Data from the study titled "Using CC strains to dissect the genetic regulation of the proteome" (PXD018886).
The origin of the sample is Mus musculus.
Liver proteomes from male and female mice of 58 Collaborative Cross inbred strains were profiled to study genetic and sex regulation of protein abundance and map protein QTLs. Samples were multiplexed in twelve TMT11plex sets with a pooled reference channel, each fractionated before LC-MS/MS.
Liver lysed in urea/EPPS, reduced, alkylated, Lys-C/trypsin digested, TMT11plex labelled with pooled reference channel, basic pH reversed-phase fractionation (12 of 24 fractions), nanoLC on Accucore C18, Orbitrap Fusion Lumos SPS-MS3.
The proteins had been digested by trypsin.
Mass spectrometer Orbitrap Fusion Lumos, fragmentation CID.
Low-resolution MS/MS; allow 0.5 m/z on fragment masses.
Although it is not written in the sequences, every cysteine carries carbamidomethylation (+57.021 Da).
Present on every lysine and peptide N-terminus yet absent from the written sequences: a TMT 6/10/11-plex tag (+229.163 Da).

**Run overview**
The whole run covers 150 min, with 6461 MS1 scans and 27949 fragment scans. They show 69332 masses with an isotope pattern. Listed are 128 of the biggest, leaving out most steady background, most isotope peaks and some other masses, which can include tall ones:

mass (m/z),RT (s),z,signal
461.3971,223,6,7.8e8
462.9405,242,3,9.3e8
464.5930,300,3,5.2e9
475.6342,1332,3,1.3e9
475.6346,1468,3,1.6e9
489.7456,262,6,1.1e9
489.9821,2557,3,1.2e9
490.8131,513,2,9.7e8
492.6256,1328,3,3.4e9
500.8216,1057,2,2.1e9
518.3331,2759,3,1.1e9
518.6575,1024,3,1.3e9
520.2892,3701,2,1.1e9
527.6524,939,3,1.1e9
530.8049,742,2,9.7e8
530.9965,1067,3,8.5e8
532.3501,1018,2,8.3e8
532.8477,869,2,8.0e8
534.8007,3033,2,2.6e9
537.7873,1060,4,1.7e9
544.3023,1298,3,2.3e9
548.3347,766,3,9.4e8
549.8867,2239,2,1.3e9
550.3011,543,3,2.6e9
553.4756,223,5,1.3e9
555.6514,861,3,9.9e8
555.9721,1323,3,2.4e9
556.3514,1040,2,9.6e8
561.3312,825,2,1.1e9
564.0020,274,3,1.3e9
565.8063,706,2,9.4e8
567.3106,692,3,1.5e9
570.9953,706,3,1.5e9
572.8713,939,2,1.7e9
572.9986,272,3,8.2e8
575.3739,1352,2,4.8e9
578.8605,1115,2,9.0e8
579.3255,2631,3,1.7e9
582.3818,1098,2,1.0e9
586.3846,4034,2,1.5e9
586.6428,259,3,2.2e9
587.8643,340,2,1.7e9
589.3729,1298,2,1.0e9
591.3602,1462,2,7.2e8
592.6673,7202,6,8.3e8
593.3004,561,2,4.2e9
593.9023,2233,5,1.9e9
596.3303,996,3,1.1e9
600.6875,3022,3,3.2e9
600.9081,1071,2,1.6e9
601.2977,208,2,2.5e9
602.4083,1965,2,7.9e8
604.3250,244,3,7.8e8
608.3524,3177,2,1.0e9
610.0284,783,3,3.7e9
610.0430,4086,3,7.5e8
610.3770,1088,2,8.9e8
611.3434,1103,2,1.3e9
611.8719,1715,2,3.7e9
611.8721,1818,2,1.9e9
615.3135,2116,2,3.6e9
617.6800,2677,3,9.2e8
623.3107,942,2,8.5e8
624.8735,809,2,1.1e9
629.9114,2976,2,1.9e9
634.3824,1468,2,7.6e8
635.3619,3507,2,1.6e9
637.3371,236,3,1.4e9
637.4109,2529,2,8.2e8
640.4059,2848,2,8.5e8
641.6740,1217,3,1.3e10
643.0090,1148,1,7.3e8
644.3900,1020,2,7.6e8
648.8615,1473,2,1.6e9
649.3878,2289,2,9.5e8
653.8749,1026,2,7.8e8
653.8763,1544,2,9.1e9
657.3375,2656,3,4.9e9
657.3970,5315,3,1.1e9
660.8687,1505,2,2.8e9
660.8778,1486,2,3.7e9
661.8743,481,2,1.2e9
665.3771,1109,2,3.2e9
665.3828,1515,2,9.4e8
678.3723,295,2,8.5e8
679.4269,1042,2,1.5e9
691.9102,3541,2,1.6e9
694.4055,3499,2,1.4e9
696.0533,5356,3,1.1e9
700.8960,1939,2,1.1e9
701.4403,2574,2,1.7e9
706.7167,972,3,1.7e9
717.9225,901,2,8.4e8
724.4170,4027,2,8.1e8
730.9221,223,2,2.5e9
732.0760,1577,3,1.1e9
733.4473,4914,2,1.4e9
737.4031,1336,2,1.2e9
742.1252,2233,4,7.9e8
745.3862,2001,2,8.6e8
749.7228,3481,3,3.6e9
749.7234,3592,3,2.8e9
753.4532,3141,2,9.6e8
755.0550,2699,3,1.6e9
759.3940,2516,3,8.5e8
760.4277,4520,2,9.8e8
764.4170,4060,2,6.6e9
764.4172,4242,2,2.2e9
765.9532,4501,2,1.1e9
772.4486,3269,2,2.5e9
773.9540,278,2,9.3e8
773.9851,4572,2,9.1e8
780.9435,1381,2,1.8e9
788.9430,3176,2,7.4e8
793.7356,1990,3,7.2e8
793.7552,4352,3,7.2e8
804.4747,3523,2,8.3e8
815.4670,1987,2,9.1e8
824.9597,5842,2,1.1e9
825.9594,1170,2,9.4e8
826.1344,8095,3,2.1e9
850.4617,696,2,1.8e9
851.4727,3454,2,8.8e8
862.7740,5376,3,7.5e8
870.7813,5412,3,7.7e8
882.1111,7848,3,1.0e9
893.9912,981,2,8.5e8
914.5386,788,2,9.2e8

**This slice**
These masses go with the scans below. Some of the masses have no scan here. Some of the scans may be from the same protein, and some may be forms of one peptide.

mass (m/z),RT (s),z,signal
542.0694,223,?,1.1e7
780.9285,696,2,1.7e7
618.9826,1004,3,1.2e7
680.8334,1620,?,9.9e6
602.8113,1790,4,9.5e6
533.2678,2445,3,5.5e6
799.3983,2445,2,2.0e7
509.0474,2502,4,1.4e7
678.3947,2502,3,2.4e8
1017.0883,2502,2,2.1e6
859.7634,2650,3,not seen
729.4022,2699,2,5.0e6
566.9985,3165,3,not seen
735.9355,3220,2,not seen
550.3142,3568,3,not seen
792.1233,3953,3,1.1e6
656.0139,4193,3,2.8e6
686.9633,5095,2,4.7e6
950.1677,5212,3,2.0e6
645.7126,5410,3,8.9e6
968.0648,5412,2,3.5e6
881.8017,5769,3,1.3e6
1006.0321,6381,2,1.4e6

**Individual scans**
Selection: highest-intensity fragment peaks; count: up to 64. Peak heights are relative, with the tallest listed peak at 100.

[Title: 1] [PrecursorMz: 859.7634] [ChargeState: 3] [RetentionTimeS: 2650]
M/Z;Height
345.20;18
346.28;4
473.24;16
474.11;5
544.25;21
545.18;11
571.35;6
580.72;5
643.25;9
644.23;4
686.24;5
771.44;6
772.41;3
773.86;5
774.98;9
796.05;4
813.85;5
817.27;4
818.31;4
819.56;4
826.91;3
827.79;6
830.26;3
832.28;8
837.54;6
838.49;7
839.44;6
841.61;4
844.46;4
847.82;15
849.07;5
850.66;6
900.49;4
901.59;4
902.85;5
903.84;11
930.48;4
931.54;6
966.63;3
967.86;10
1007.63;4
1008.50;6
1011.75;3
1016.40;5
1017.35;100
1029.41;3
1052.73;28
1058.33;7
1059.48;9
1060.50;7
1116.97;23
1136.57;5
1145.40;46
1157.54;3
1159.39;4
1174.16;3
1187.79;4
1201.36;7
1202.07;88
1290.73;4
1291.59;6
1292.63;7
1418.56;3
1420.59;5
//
Interpretation: WEEVMANAQETGNLVMDVRR
Conf.: strong
Protein: LIM domain only 7 (Lmo7, A0AAQ4VMW3)
Identified fragments:
  473.24 y12+++
  837.54 y15++
  902.85 y16++
  1017.35 y18++ or b16++
  1059.48 y9+
  1060.50 y9+ isotope
  1202.07 b19++

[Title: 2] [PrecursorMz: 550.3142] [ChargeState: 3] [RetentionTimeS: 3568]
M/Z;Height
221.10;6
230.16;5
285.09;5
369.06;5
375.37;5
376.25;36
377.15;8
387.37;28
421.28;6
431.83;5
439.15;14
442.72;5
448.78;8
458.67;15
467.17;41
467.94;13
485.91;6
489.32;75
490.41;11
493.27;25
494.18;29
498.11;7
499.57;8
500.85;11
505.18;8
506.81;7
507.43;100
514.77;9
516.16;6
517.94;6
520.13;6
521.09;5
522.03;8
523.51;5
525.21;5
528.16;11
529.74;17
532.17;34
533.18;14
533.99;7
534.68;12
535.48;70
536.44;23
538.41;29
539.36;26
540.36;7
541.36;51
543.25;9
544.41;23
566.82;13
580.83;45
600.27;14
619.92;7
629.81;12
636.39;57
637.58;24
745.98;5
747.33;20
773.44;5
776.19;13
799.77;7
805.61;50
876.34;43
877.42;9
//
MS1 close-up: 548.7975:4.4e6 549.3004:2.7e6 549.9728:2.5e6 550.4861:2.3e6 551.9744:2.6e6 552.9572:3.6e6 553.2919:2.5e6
Interpretation: CPLFEHFLK
Conf.: very strong
Protein: Interleukin-1 receptor accessory protein (Il1rap, Q61730)
Identified fragments:
  376.25 y1+
  377.15 y1+ isotope
  387.37 y4++
  439.15 b5++
  442.72 y5-H2O++
  489.32 y2+
  490.41 y2+ isotope
  507.43 b6++
  525.21 y6++
  544.41 parent-H2O+++
  580.83 b7++
  600.27 b3+
  636.39 y3+
  747.33 b4+
  773.44 y4+
  876.34 b5+
  877.42 b5+ isotope

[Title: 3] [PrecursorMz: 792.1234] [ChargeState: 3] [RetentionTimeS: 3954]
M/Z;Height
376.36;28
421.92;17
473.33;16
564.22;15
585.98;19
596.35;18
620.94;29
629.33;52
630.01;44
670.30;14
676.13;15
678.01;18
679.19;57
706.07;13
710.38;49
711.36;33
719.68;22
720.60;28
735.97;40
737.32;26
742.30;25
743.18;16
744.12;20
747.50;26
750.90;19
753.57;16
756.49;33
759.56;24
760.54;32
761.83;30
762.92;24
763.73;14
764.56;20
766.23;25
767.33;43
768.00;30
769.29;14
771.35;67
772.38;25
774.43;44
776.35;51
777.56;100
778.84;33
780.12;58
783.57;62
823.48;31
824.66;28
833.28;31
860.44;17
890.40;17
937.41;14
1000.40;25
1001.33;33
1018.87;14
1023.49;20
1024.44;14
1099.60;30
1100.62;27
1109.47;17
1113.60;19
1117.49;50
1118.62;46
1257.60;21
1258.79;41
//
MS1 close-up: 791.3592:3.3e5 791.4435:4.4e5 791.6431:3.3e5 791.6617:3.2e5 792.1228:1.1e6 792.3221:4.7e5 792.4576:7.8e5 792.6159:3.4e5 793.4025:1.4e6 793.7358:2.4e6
Interpretation: IGYPTVASVPHSIINGYK
Conf.: very strong
Protein: Large ribosomal subunit protein uL10 (Rplp0, P14869)
Identified fragments:
  376.36 y1+
  596.35 y3+
  629.33 y9++
  679.19 y10++
  710.38 y4+
  776.35 b13++
  823.48 y5+
  833.28 b14++
  860.44 b6+
  890.40 b15++
  1000.40 b17++ or b8-H2O+
  1023.49 y7+
  1024.44 y7+ isotope
  1099.60 b9-H2O+
  1117.49 b9+
  1257.60 y9+

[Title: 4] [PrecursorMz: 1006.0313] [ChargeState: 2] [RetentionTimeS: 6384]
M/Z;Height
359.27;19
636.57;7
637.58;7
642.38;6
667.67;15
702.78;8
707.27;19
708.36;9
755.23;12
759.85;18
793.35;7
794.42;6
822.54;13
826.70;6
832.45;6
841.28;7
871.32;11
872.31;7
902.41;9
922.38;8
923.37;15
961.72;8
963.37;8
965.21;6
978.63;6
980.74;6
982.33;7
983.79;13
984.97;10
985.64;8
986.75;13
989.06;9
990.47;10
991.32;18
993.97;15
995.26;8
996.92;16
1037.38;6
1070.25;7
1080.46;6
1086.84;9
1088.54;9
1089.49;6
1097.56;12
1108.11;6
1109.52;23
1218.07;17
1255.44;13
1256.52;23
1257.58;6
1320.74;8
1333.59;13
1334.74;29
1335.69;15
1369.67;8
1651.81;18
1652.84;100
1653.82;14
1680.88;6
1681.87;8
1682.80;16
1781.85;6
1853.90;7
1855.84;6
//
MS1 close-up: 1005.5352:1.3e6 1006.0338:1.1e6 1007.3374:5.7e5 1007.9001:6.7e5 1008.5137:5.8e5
Interpretation: EPWLFGEEYTQLIR as its M+1 isotope
Conf.: weak
Not ruled out: EPWLFGEEYTQ[Deamidated]LIR (very weak)
Deamidation and a 13C precursor both add about 1 Da.
Protein: Neutral alpha-glucosidase C (Ganc, Q8BVW0), if the peptide is right
Identified fragments, assuming the first:
  359.27 b1+
  642.38 b3+
  755.23 b4+
  793.35 y6+
  826.70 y13++
  902.41 b5+
  922.38 y7+
  1088.54 b7+
  1089.49 b7+ isotope
  1255.44 y10+
  1651.81 y13+

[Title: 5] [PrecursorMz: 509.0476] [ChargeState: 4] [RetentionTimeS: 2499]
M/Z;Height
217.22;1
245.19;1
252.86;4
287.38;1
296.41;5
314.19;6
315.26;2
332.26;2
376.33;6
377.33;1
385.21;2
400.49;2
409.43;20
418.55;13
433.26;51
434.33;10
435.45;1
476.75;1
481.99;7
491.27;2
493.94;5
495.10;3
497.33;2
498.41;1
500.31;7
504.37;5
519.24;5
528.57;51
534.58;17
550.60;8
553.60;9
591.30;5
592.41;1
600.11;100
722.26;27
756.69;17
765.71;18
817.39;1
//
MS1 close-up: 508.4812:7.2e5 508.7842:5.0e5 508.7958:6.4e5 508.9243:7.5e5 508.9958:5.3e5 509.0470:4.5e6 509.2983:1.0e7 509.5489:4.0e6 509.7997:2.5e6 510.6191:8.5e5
Interpretation: KSDYFVPFSAGK
Conf.: very strong
Protein: Cytochrome P450 2C40 (Cyp2c40, P56657)
Identified fragments:
  252.86 y3++
  296.41 y4++
  376.33 y1+
  377.33 y1+ isotope
  409.43 y6-H2O++
  418.55 y6++
  433.26 y2+
  434.33 y2+ isotope
  504.37 y3+
  550.60 b5++
  591.30 y4+
  592.41 y4+ isotope
  600.11 b6++
  722.26 b8++
  756.69 b9-H2O++
  765.71 b9++

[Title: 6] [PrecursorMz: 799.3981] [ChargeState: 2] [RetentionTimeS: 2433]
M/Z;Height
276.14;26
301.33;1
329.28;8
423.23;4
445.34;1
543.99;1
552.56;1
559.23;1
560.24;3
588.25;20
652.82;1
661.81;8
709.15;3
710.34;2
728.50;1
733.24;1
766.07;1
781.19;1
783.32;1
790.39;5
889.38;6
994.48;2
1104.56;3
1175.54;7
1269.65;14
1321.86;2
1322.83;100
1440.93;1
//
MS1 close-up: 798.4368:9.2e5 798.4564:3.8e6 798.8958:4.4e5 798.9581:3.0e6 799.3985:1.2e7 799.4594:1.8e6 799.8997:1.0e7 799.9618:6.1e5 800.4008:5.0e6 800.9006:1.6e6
Interpretation: VPGSYGVSQAFPC
Conf.: very strong
Protein: Peroxisomal sarcosine oxidase (Pipox, Q9D826)
Identified fragments:
  276.14 y2+
  329.28 b1+
  423.23 y3+
  709.15 y6+
  889.38 b7+
  1104.56 b9+
  1175.54 b10+
  1269.65 y12+
  1322.83 b11+

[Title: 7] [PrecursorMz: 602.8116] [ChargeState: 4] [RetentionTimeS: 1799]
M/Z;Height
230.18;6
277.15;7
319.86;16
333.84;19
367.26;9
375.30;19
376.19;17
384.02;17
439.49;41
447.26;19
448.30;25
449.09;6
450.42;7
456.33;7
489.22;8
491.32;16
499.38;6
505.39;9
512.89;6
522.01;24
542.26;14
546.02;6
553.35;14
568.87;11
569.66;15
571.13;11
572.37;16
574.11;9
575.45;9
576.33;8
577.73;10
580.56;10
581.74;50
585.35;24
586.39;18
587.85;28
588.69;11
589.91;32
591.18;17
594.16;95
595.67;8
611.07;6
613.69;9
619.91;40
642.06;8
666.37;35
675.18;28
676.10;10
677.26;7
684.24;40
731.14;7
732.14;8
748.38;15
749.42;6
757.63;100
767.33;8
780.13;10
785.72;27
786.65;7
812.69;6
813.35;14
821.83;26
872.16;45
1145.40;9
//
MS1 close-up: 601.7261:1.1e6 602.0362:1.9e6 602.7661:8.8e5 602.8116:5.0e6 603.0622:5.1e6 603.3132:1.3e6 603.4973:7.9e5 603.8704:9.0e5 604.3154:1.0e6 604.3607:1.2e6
Interpretation: HWLTQFQTCYHSVDK
Conf.: very strong
Protein: N-acetylglutamate synthase, mitochondrial (Nags, Q8R4H7)
Identified fragments:
  277.15 b2++
  333.84 b3++
  367.26 b1+
  448.30 b5++
  456.33 y9+++
  489.22 y6++
  491.32 y2+
  505.39 y10+++
  522.01 b6++
  553.35 b2+
  569.66 y7++
  581.74 y12+++
  619.91 y8++
  666.37 b3+
  684.24 y9++
  757.63 y10++
  767.33 b4+
  821.83 y11++
  872.16 y12++

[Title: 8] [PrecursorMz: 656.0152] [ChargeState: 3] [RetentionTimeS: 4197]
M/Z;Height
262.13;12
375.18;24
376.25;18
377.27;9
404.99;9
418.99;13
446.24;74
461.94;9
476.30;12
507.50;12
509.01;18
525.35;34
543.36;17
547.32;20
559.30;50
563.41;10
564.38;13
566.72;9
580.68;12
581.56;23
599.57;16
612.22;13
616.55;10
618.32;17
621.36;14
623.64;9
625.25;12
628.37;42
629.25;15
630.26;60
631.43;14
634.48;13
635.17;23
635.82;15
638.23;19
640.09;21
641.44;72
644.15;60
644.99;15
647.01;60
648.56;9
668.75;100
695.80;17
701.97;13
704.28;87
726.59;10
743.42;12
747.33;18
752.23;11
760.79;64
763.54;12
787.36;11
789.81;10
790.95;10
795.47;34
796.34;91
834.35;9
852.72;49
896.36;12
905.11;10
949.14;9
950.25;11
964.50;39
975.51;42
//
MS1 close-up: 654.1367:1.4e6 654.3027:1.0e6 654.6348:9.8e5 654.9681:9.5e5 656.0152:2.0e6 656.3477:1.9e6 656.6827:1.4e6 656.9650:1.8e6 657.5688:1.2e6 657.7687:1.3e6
Interpretation: FAVAESDCNLAIALSR
Conf.: very strong
Protein: RNA polymerase II-associated protein 3 (Rpap3, Q9D706)
Identified fragments:
  262.13 y2+
  375.18 y3+
  446.24 y4+
  547.32 b3+
  559.30 y5+
  566.72 y10++
  612.22 b9++
  618.32 b4+
  630.26 y6+
  631.43 y6+ isotope
  668.75 b10++
  704.28 b11++
  743.42 y7+
  747.33 b5+
  760.79 b12++
  795.47 y15++
  796.34 b13++
  834.35 b6+
  852.72 b14++
  896.36 b15++

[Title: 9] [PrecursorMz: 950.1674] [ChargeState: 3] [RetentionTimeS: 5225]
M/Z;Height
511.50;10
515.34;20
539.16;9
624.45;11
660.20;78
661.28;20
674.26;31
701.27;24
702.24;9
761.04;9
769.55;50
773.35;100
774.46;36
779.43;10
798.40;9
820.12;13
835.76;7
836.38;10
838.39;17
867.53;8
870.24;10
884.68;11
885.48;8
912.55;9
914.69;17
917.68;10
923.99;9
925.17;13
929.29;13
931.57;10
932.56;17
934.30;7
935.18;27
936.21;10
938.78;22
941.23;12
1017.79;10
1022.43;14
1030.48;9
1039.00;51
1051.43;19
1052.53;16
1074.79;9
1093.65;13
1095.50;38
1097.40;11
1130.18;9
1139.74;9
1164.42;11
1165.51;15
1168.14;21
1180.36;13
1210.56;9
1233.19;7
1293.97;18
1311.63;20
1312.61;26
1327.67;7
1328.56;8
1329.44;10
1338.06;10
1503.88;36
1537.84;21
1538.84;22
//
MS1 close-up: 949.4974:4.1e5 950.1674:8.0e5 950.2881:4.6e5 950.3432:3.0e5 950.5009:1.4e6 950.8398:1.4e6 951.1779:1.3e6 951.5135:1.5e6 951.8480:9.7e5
Interpretation: PFADIPPNETPLYLVNHGESGPVR
Conf.: very strong
Protein: SEC24 homolog D, COPII coat complex component (Sec24d, Q6NXL1)
Identified fragments:
  515.34 y5+
  660.20 b4+
  661.28 b4+ isotope
  701.27 y7+
  702.24 y7+ isotope
  769.55 y14++
  773.35 b5+
  774.46 b5+ isotope
  820.12 y15++
  838.39 y8+
  884.68 y16++
  932.56 y17-H2O++
  934.30 y9-H2O+
  1039.00 y19++
  1051.43 y10+
  1052.53 y10+ isotope
  1074.79 b17++
  1095.50 y20++
  1164.42 y11+
  1210.56 b9+
  1311.63 b10+
  1327.67 y12+
  1537.84 y14+
  1538.84 y14+ isotope

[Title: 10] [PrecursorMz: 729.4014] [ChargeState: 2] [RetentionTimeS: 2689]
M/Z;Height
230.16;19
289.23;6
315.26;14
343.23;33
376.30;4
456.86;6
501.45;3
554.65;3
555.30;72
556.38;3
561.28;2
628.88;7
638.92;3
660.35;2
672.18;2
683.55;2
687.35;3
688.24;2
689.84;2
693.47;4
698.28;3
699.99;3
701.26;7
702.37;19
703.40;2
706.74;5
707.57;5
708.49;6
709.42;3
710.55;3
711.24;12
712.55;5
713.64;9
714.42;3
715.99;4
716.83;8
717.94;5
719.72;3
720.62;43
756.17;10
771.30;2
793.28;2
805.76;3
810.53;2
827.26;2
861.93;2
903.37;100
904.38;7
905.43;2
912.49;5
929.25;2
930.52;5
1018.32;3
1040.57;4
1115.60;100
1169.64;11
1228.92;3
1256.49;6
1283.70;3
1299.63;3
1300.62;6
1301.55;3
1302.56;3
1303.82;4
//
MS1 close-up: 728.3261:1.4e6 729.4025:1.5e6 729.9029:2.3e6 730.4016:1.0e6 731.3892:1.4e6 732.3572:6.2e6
Interpretation: LPDFPLQENR
Conf.: very strong
Protein: Zinc finger FYVE domain-containing protein 16 (Zfyve16, Q80U44)
Identified fragments:
  289.23 y2+
  315.26 a1+
  343.23 b1+
  555.30 b3+
  556.38 b3+ isotope
  702.37 b4+
  703.40 b4+ isotope
  720.62 parent-H2O++
  903.37 y7+
  904.38 y7+ isotope
  912.49 b6+
  1040.57 b7+
  1115.60 y9+
  1169.64 b8+
  1283.70 b9+

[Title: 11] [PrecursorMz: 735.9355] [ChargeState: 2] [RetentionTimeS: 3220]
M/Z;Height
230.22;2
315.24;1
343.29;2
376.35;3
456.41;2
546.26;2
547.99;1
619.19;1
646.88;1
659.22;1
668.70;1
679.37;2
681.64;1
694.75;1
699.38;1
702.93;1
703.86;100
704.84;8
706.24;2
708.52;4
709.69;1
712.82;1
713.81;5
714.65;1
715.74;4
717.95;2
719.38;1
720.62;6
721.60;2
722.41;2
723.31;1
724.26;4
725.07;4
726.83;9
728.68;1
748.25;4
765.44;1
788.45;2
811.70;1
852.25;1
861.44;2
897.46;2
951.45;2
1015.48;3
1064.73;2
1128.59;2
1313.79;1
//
Interpretation: ILYELSM[Oxidation]K
Conf.: strong
Protein: Peroxisomal sarcosine oxidase (Pipox, Q9D826)
Identified fragments:
  343.29 b1+
  376.35 y1+
  456.41 b2+
  720.62 a4+
  726.83 parent-H2O++
  748.25 b4+
  1015.48 y6+

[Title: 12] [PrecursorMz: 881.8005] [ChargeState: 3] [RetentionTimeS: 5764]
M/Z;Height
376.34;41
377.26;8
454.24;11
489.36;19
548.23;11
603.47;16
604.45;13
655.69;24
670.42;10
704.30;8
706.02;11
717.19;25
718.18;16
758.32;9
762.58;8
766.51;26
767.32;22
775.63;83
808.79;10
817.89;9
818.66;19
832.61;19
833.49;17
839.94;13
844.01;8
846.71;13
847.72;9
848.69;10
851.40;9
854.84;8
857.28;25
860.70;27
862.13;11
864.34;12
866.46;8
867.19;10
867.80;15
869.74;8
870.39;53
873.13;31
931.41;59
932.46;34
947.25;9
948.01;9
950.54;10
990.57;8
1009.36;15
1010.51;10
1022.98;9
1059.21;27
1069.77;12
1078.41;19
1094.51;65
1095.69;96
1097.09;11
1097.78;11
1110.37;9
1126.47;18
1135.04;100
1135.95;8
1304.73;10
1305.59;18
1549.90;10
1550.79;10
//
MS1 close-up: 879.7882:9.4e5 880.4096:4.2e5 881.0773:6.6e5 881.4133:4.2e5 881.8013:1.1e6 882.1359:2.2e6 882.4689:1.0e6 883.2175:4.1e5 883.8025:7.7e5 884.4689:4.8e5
Interpretation: PMVFAGVYPIDQSEYNNLK
Conf.: very strong
Protein: Translation factor Guf1, mitochondrial (Guf1, Q8C3X4)
Identified fragments:
  376.34 y1+
  377.26 y1+ isotope
  489.36 y2+
  603.47 y3+
  670.42 y9++
  704.30 b4+
  775.63 y11++
  817.89 b13++
  832.61 b6+
  857.28 y12++
  931.41 b7+
  932.46 b7+ isotope
  1009.36 y6+
  1010.51 y6+ isotope
  1078.41 b17++ or y7-H2O+
  1094.51 b8+
  1135.04 b18++
  1304.73 b10+
  1549.90 y11+
  1550.79 y11+ isotope

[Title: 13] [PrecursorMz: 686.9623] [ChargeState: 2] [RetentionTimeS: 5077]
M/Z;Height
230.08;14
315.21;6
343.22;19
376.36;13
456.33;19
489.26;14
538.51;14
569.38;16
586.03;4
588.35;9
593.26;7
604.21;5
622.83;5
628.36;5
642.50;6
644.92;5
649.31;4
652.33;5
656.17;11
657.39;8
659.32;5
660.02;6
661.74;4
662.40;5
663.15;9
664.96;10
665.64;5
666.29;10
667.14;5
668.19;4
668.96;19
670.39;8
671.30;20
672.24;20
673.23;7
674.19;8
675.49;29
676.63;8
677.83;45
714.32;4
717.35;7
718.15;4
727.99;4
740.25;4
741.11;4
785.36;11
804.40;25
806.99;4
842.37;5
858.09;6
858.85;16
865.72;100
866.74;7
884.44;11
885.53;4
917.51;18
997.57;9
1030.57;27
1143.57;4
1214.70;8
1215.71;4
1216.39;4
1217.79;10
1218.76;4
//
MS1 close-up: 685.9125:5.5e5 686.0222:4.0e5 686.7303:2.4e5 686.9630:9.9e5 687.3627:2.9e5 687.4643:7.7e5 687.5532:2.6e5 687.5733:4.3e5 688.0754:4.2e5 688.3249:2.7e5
Interpretation: LIISEVLK
Conf.: very strong
Protein: Protein mono-ADP-ribosyltransferase PARP14 (Parp14, Q2EMV9)
Identified fragments:
  315.21 a1+
  343.22 b1+
  376.36 y1+
  456.33 b2+
  489.26 y2+
  569.38 b3+
  588.35 y3+
  628.36 a4+
  677.83 parent-H2O++
  717.35 y4+
  718.15 y4+ isotope
  785.36 b5+
  804.40 y5+
  884.44 b6+
  885.53 b6+ isotope
  917.51 y6+
  997.57 b7+
  1030.57 y7+

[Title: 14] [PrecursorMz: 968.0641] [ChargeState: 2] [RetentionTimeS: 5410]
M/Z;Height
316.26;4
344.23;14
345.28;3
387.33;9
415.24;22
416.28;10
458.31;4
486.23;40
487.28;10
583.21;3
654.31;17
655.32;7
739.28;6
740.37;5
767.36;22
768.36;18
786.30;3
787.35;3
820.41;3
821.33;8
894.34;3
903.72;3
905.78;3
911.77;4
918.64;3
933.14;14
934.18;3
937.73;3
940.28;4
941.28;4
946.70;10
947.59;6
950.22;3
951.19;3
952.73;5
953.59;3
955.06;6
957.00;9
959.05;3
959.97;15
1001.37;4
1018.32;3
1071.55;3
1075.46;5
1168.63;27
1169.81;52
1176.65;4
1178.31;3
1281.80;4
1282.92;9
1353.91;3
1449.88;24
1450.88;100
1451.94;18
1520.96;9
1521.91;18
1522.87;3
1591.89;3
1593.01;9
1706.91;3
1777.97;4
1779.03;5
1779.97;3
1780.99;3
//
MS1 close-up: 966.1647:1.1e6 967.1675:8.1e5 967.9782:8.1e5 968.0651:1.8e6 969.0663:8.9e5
Interpretation: NAAPALPATLGALEQLR
Conf.: very strong
Protein: Procollagen galactosyltransferase 1 (Colgalt1, Q8K297)
Identified fragments:
  316.26 a1+
  344.23 b1+
  387.33 a2+
  415.24 b2+
  416.28 y3+
  458.31 a3+
  486.23 b3+
  487.28 b3+ isotope
  583.21 b4+
  654.31 b5+
  655.32 b5+ isotope
  767.36 b6+
  786.30 y7+
  918.64 b8-NH3+
  959.05 parent-H2O++
  959.97 parent-NH3++
  1071.55 y10+
  1168.63 y11+
  1281.80 y12+
  1449.88 y14+
  1520.96 y15+
  1591.89 y16+

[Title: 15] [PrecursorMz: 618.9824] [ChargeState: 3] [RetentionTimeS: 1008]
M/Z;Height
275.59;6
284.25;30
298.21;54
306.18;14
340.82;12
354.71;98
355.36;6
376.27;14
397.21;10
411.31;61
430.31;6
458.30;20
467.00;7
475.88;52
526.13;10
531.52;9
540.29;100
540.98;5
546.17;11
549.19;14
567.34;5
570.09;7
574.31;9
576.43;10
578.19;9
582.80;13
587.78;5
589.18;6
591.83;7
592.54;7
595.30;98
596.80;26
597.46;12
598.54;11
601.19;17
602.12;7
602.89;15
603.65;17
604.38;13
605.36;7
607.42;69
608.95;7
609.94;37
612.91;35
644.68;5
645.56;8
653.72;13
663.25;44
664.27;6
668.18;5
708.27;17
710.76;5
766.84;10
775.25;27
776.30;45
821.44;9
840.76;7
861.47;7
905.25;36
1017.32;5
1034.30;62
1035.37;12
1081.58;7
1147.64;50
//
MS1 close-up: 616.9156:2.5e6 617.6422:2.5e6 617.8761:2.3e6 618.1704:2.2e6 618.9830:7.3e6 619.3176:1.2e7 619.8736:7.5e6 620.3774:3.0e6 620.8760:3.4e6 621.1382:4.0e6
Interpretation: NNHLIEEINNEMR
Conf.: very strong
Protein: Protein mono-ADP-ribosyltransferase PARP14 (Parp14, Q2EMV9)
Identified fragments:
  298.21 b3++
  306.18 y2+
  354.71 b4++
  411.31 b5++
  430.31 a2+
  458.30 b2+
  475.88 b6++
  531.52 b7-H2O++
  540.29 b7++
  549.19 y4+
  567.34 a3+
  574.31 y9++
  578.19 b3-NH3+
  587.78 b8-H2O++
  595.30 b3+
  596.80 b8++
  612.91 parent-H2O+++
  653.72 b9++
  663.25 y5+
  664.27 y5+ isotope
  708.27 b4+
  710.76 b10++
  766.84 b11-NH3++ or b11-H2O++
  775.25 b11++
  776.30 y6+
  821.44 b5+
  840.76 b12++
  905.25 y7+
  1034.30 y8+
  1035.37 y8+ isotope
  1147.64 y9+

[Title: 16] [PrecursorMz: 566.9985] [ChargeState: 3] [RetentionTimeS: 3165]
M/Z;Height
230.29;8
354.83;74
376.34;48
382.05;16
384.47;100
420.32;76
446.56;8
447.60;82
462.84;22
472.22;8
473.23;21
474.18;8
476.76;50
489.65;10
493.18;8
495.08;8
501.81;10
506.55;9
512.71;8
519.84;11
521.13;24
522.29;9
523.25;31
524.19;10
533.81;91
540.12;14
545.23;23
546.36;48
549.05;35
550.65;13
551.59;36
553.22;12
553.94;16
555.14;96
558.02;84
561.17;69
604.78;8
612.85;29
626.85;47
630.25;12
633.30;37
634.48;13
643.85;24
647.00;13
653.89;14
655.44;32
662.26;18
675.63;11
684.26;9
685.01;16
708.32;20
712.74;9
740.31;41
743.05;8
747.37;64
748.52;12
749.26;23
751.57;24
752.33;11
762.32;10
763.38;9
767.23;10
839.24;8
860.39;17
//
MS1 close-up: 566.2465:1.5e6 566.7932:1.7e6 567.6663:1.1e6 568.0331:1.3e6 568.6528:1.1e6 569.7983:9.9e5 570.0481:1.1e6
Interpretation: ELVHMINWAK
Conf.: very strong
Protein: Estrogen receptor (Esr1, P19785)
Identified fragments:
  354.83 b4++
  376.34 y1+
  420.32 b5++
  447.60 y9+++ or y2+
  472.22 b2+
  476.76 b6++
  533.81 b7++
  561.17 parent-H2O+++
  626.85 b8++
  633.30 y3+
  634.48 y3+ isotope
  708.32 b4+
  747.37 y4+
  748.52 y4+ isotope
  839.24 b5+
  860.39 y5+

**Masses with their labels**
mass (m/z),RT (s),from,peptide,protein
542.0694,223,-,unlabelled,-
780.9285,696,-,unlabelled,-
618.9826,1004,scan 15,NNHLIEEINNEMR,Parp14
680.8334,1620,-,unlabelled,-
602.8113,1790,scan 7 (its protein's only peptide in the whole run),HWLTQFQTCYHSVDK,Nags (rests on one peptide)
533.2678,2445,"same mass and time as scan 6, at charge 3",VPGSYGVSQAFPC,Pipox
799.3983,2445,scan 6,VPGSYGVSQAFPC,Pipox
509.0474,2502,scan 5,KSDYFVPFSAGK,Cyp2c40
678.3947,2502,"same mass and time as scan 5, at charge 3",KSDYFVPFSAGK,Cyp2c40
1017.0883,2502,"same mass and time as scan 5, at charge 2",KSDYFVPFSAGK,Cyp2c40
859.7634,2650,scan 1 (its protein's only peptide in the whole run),WEEVMANAQETGNLVMDVRR,Lmo7 (rests on one peptide)
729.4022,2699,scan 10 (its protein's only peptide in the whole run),LPDFPLQENR,Zfyve16 (rests on one peptide)
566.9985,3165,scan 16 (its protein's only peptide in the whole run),ELVHMINWAK,Esr1 (rests on one peptide)
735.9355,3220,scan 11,ILYELSM[Oxidation]K,Pipox
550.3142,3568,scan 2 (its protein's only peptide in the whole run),CPLFEHFLK,Il1rap (rests on one peptide)
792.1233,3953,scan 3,IGYPTVASVPHSIINGYK,Rplp0
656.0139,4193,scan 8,FAVAESDCNLAIALSR,Rpap3
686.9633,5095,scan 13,LIISEVLK,Parp14
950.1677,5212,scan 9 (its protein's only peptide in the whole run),PFADIPPNETPLYLVNHGESGPVR,Sec24d (rests on one peptide)
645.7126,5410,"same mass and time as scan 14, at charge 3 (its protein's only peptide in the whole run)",NAAPALPATLGALEQLR,Colgalt1 (rests on one peptide)
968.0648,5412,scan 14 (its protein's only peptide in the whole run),NAAPALPATLGALEQLR,Colgalt1 (rests on one peptide)
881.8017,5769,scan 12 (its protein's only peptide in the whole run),PMVFAGVYPIDQSEYNNLK,Guf1 (rests on one peptide)
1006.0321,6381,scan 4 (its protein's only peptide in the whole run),EPWLFGEEYTQLIR as its M+1 isotope (uncertain),"Ganc, if the peptide is right (rests on one peptide)"

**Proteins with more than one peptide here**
- Scans 6 and 11: 2 peptides of Peroxisomal sarcosine oxidase (Pipox, Q9D826). These scans cover residues 233-245 and 360-367 of its 390 residues.
- Scans 13 and 15: 2 peptides of Protein mono-ADP-ribosyltransferase PARP14 (Parp14, Q2EMV9). These scans cover residues 336-348 and 1159-1166 of its 1817 residues.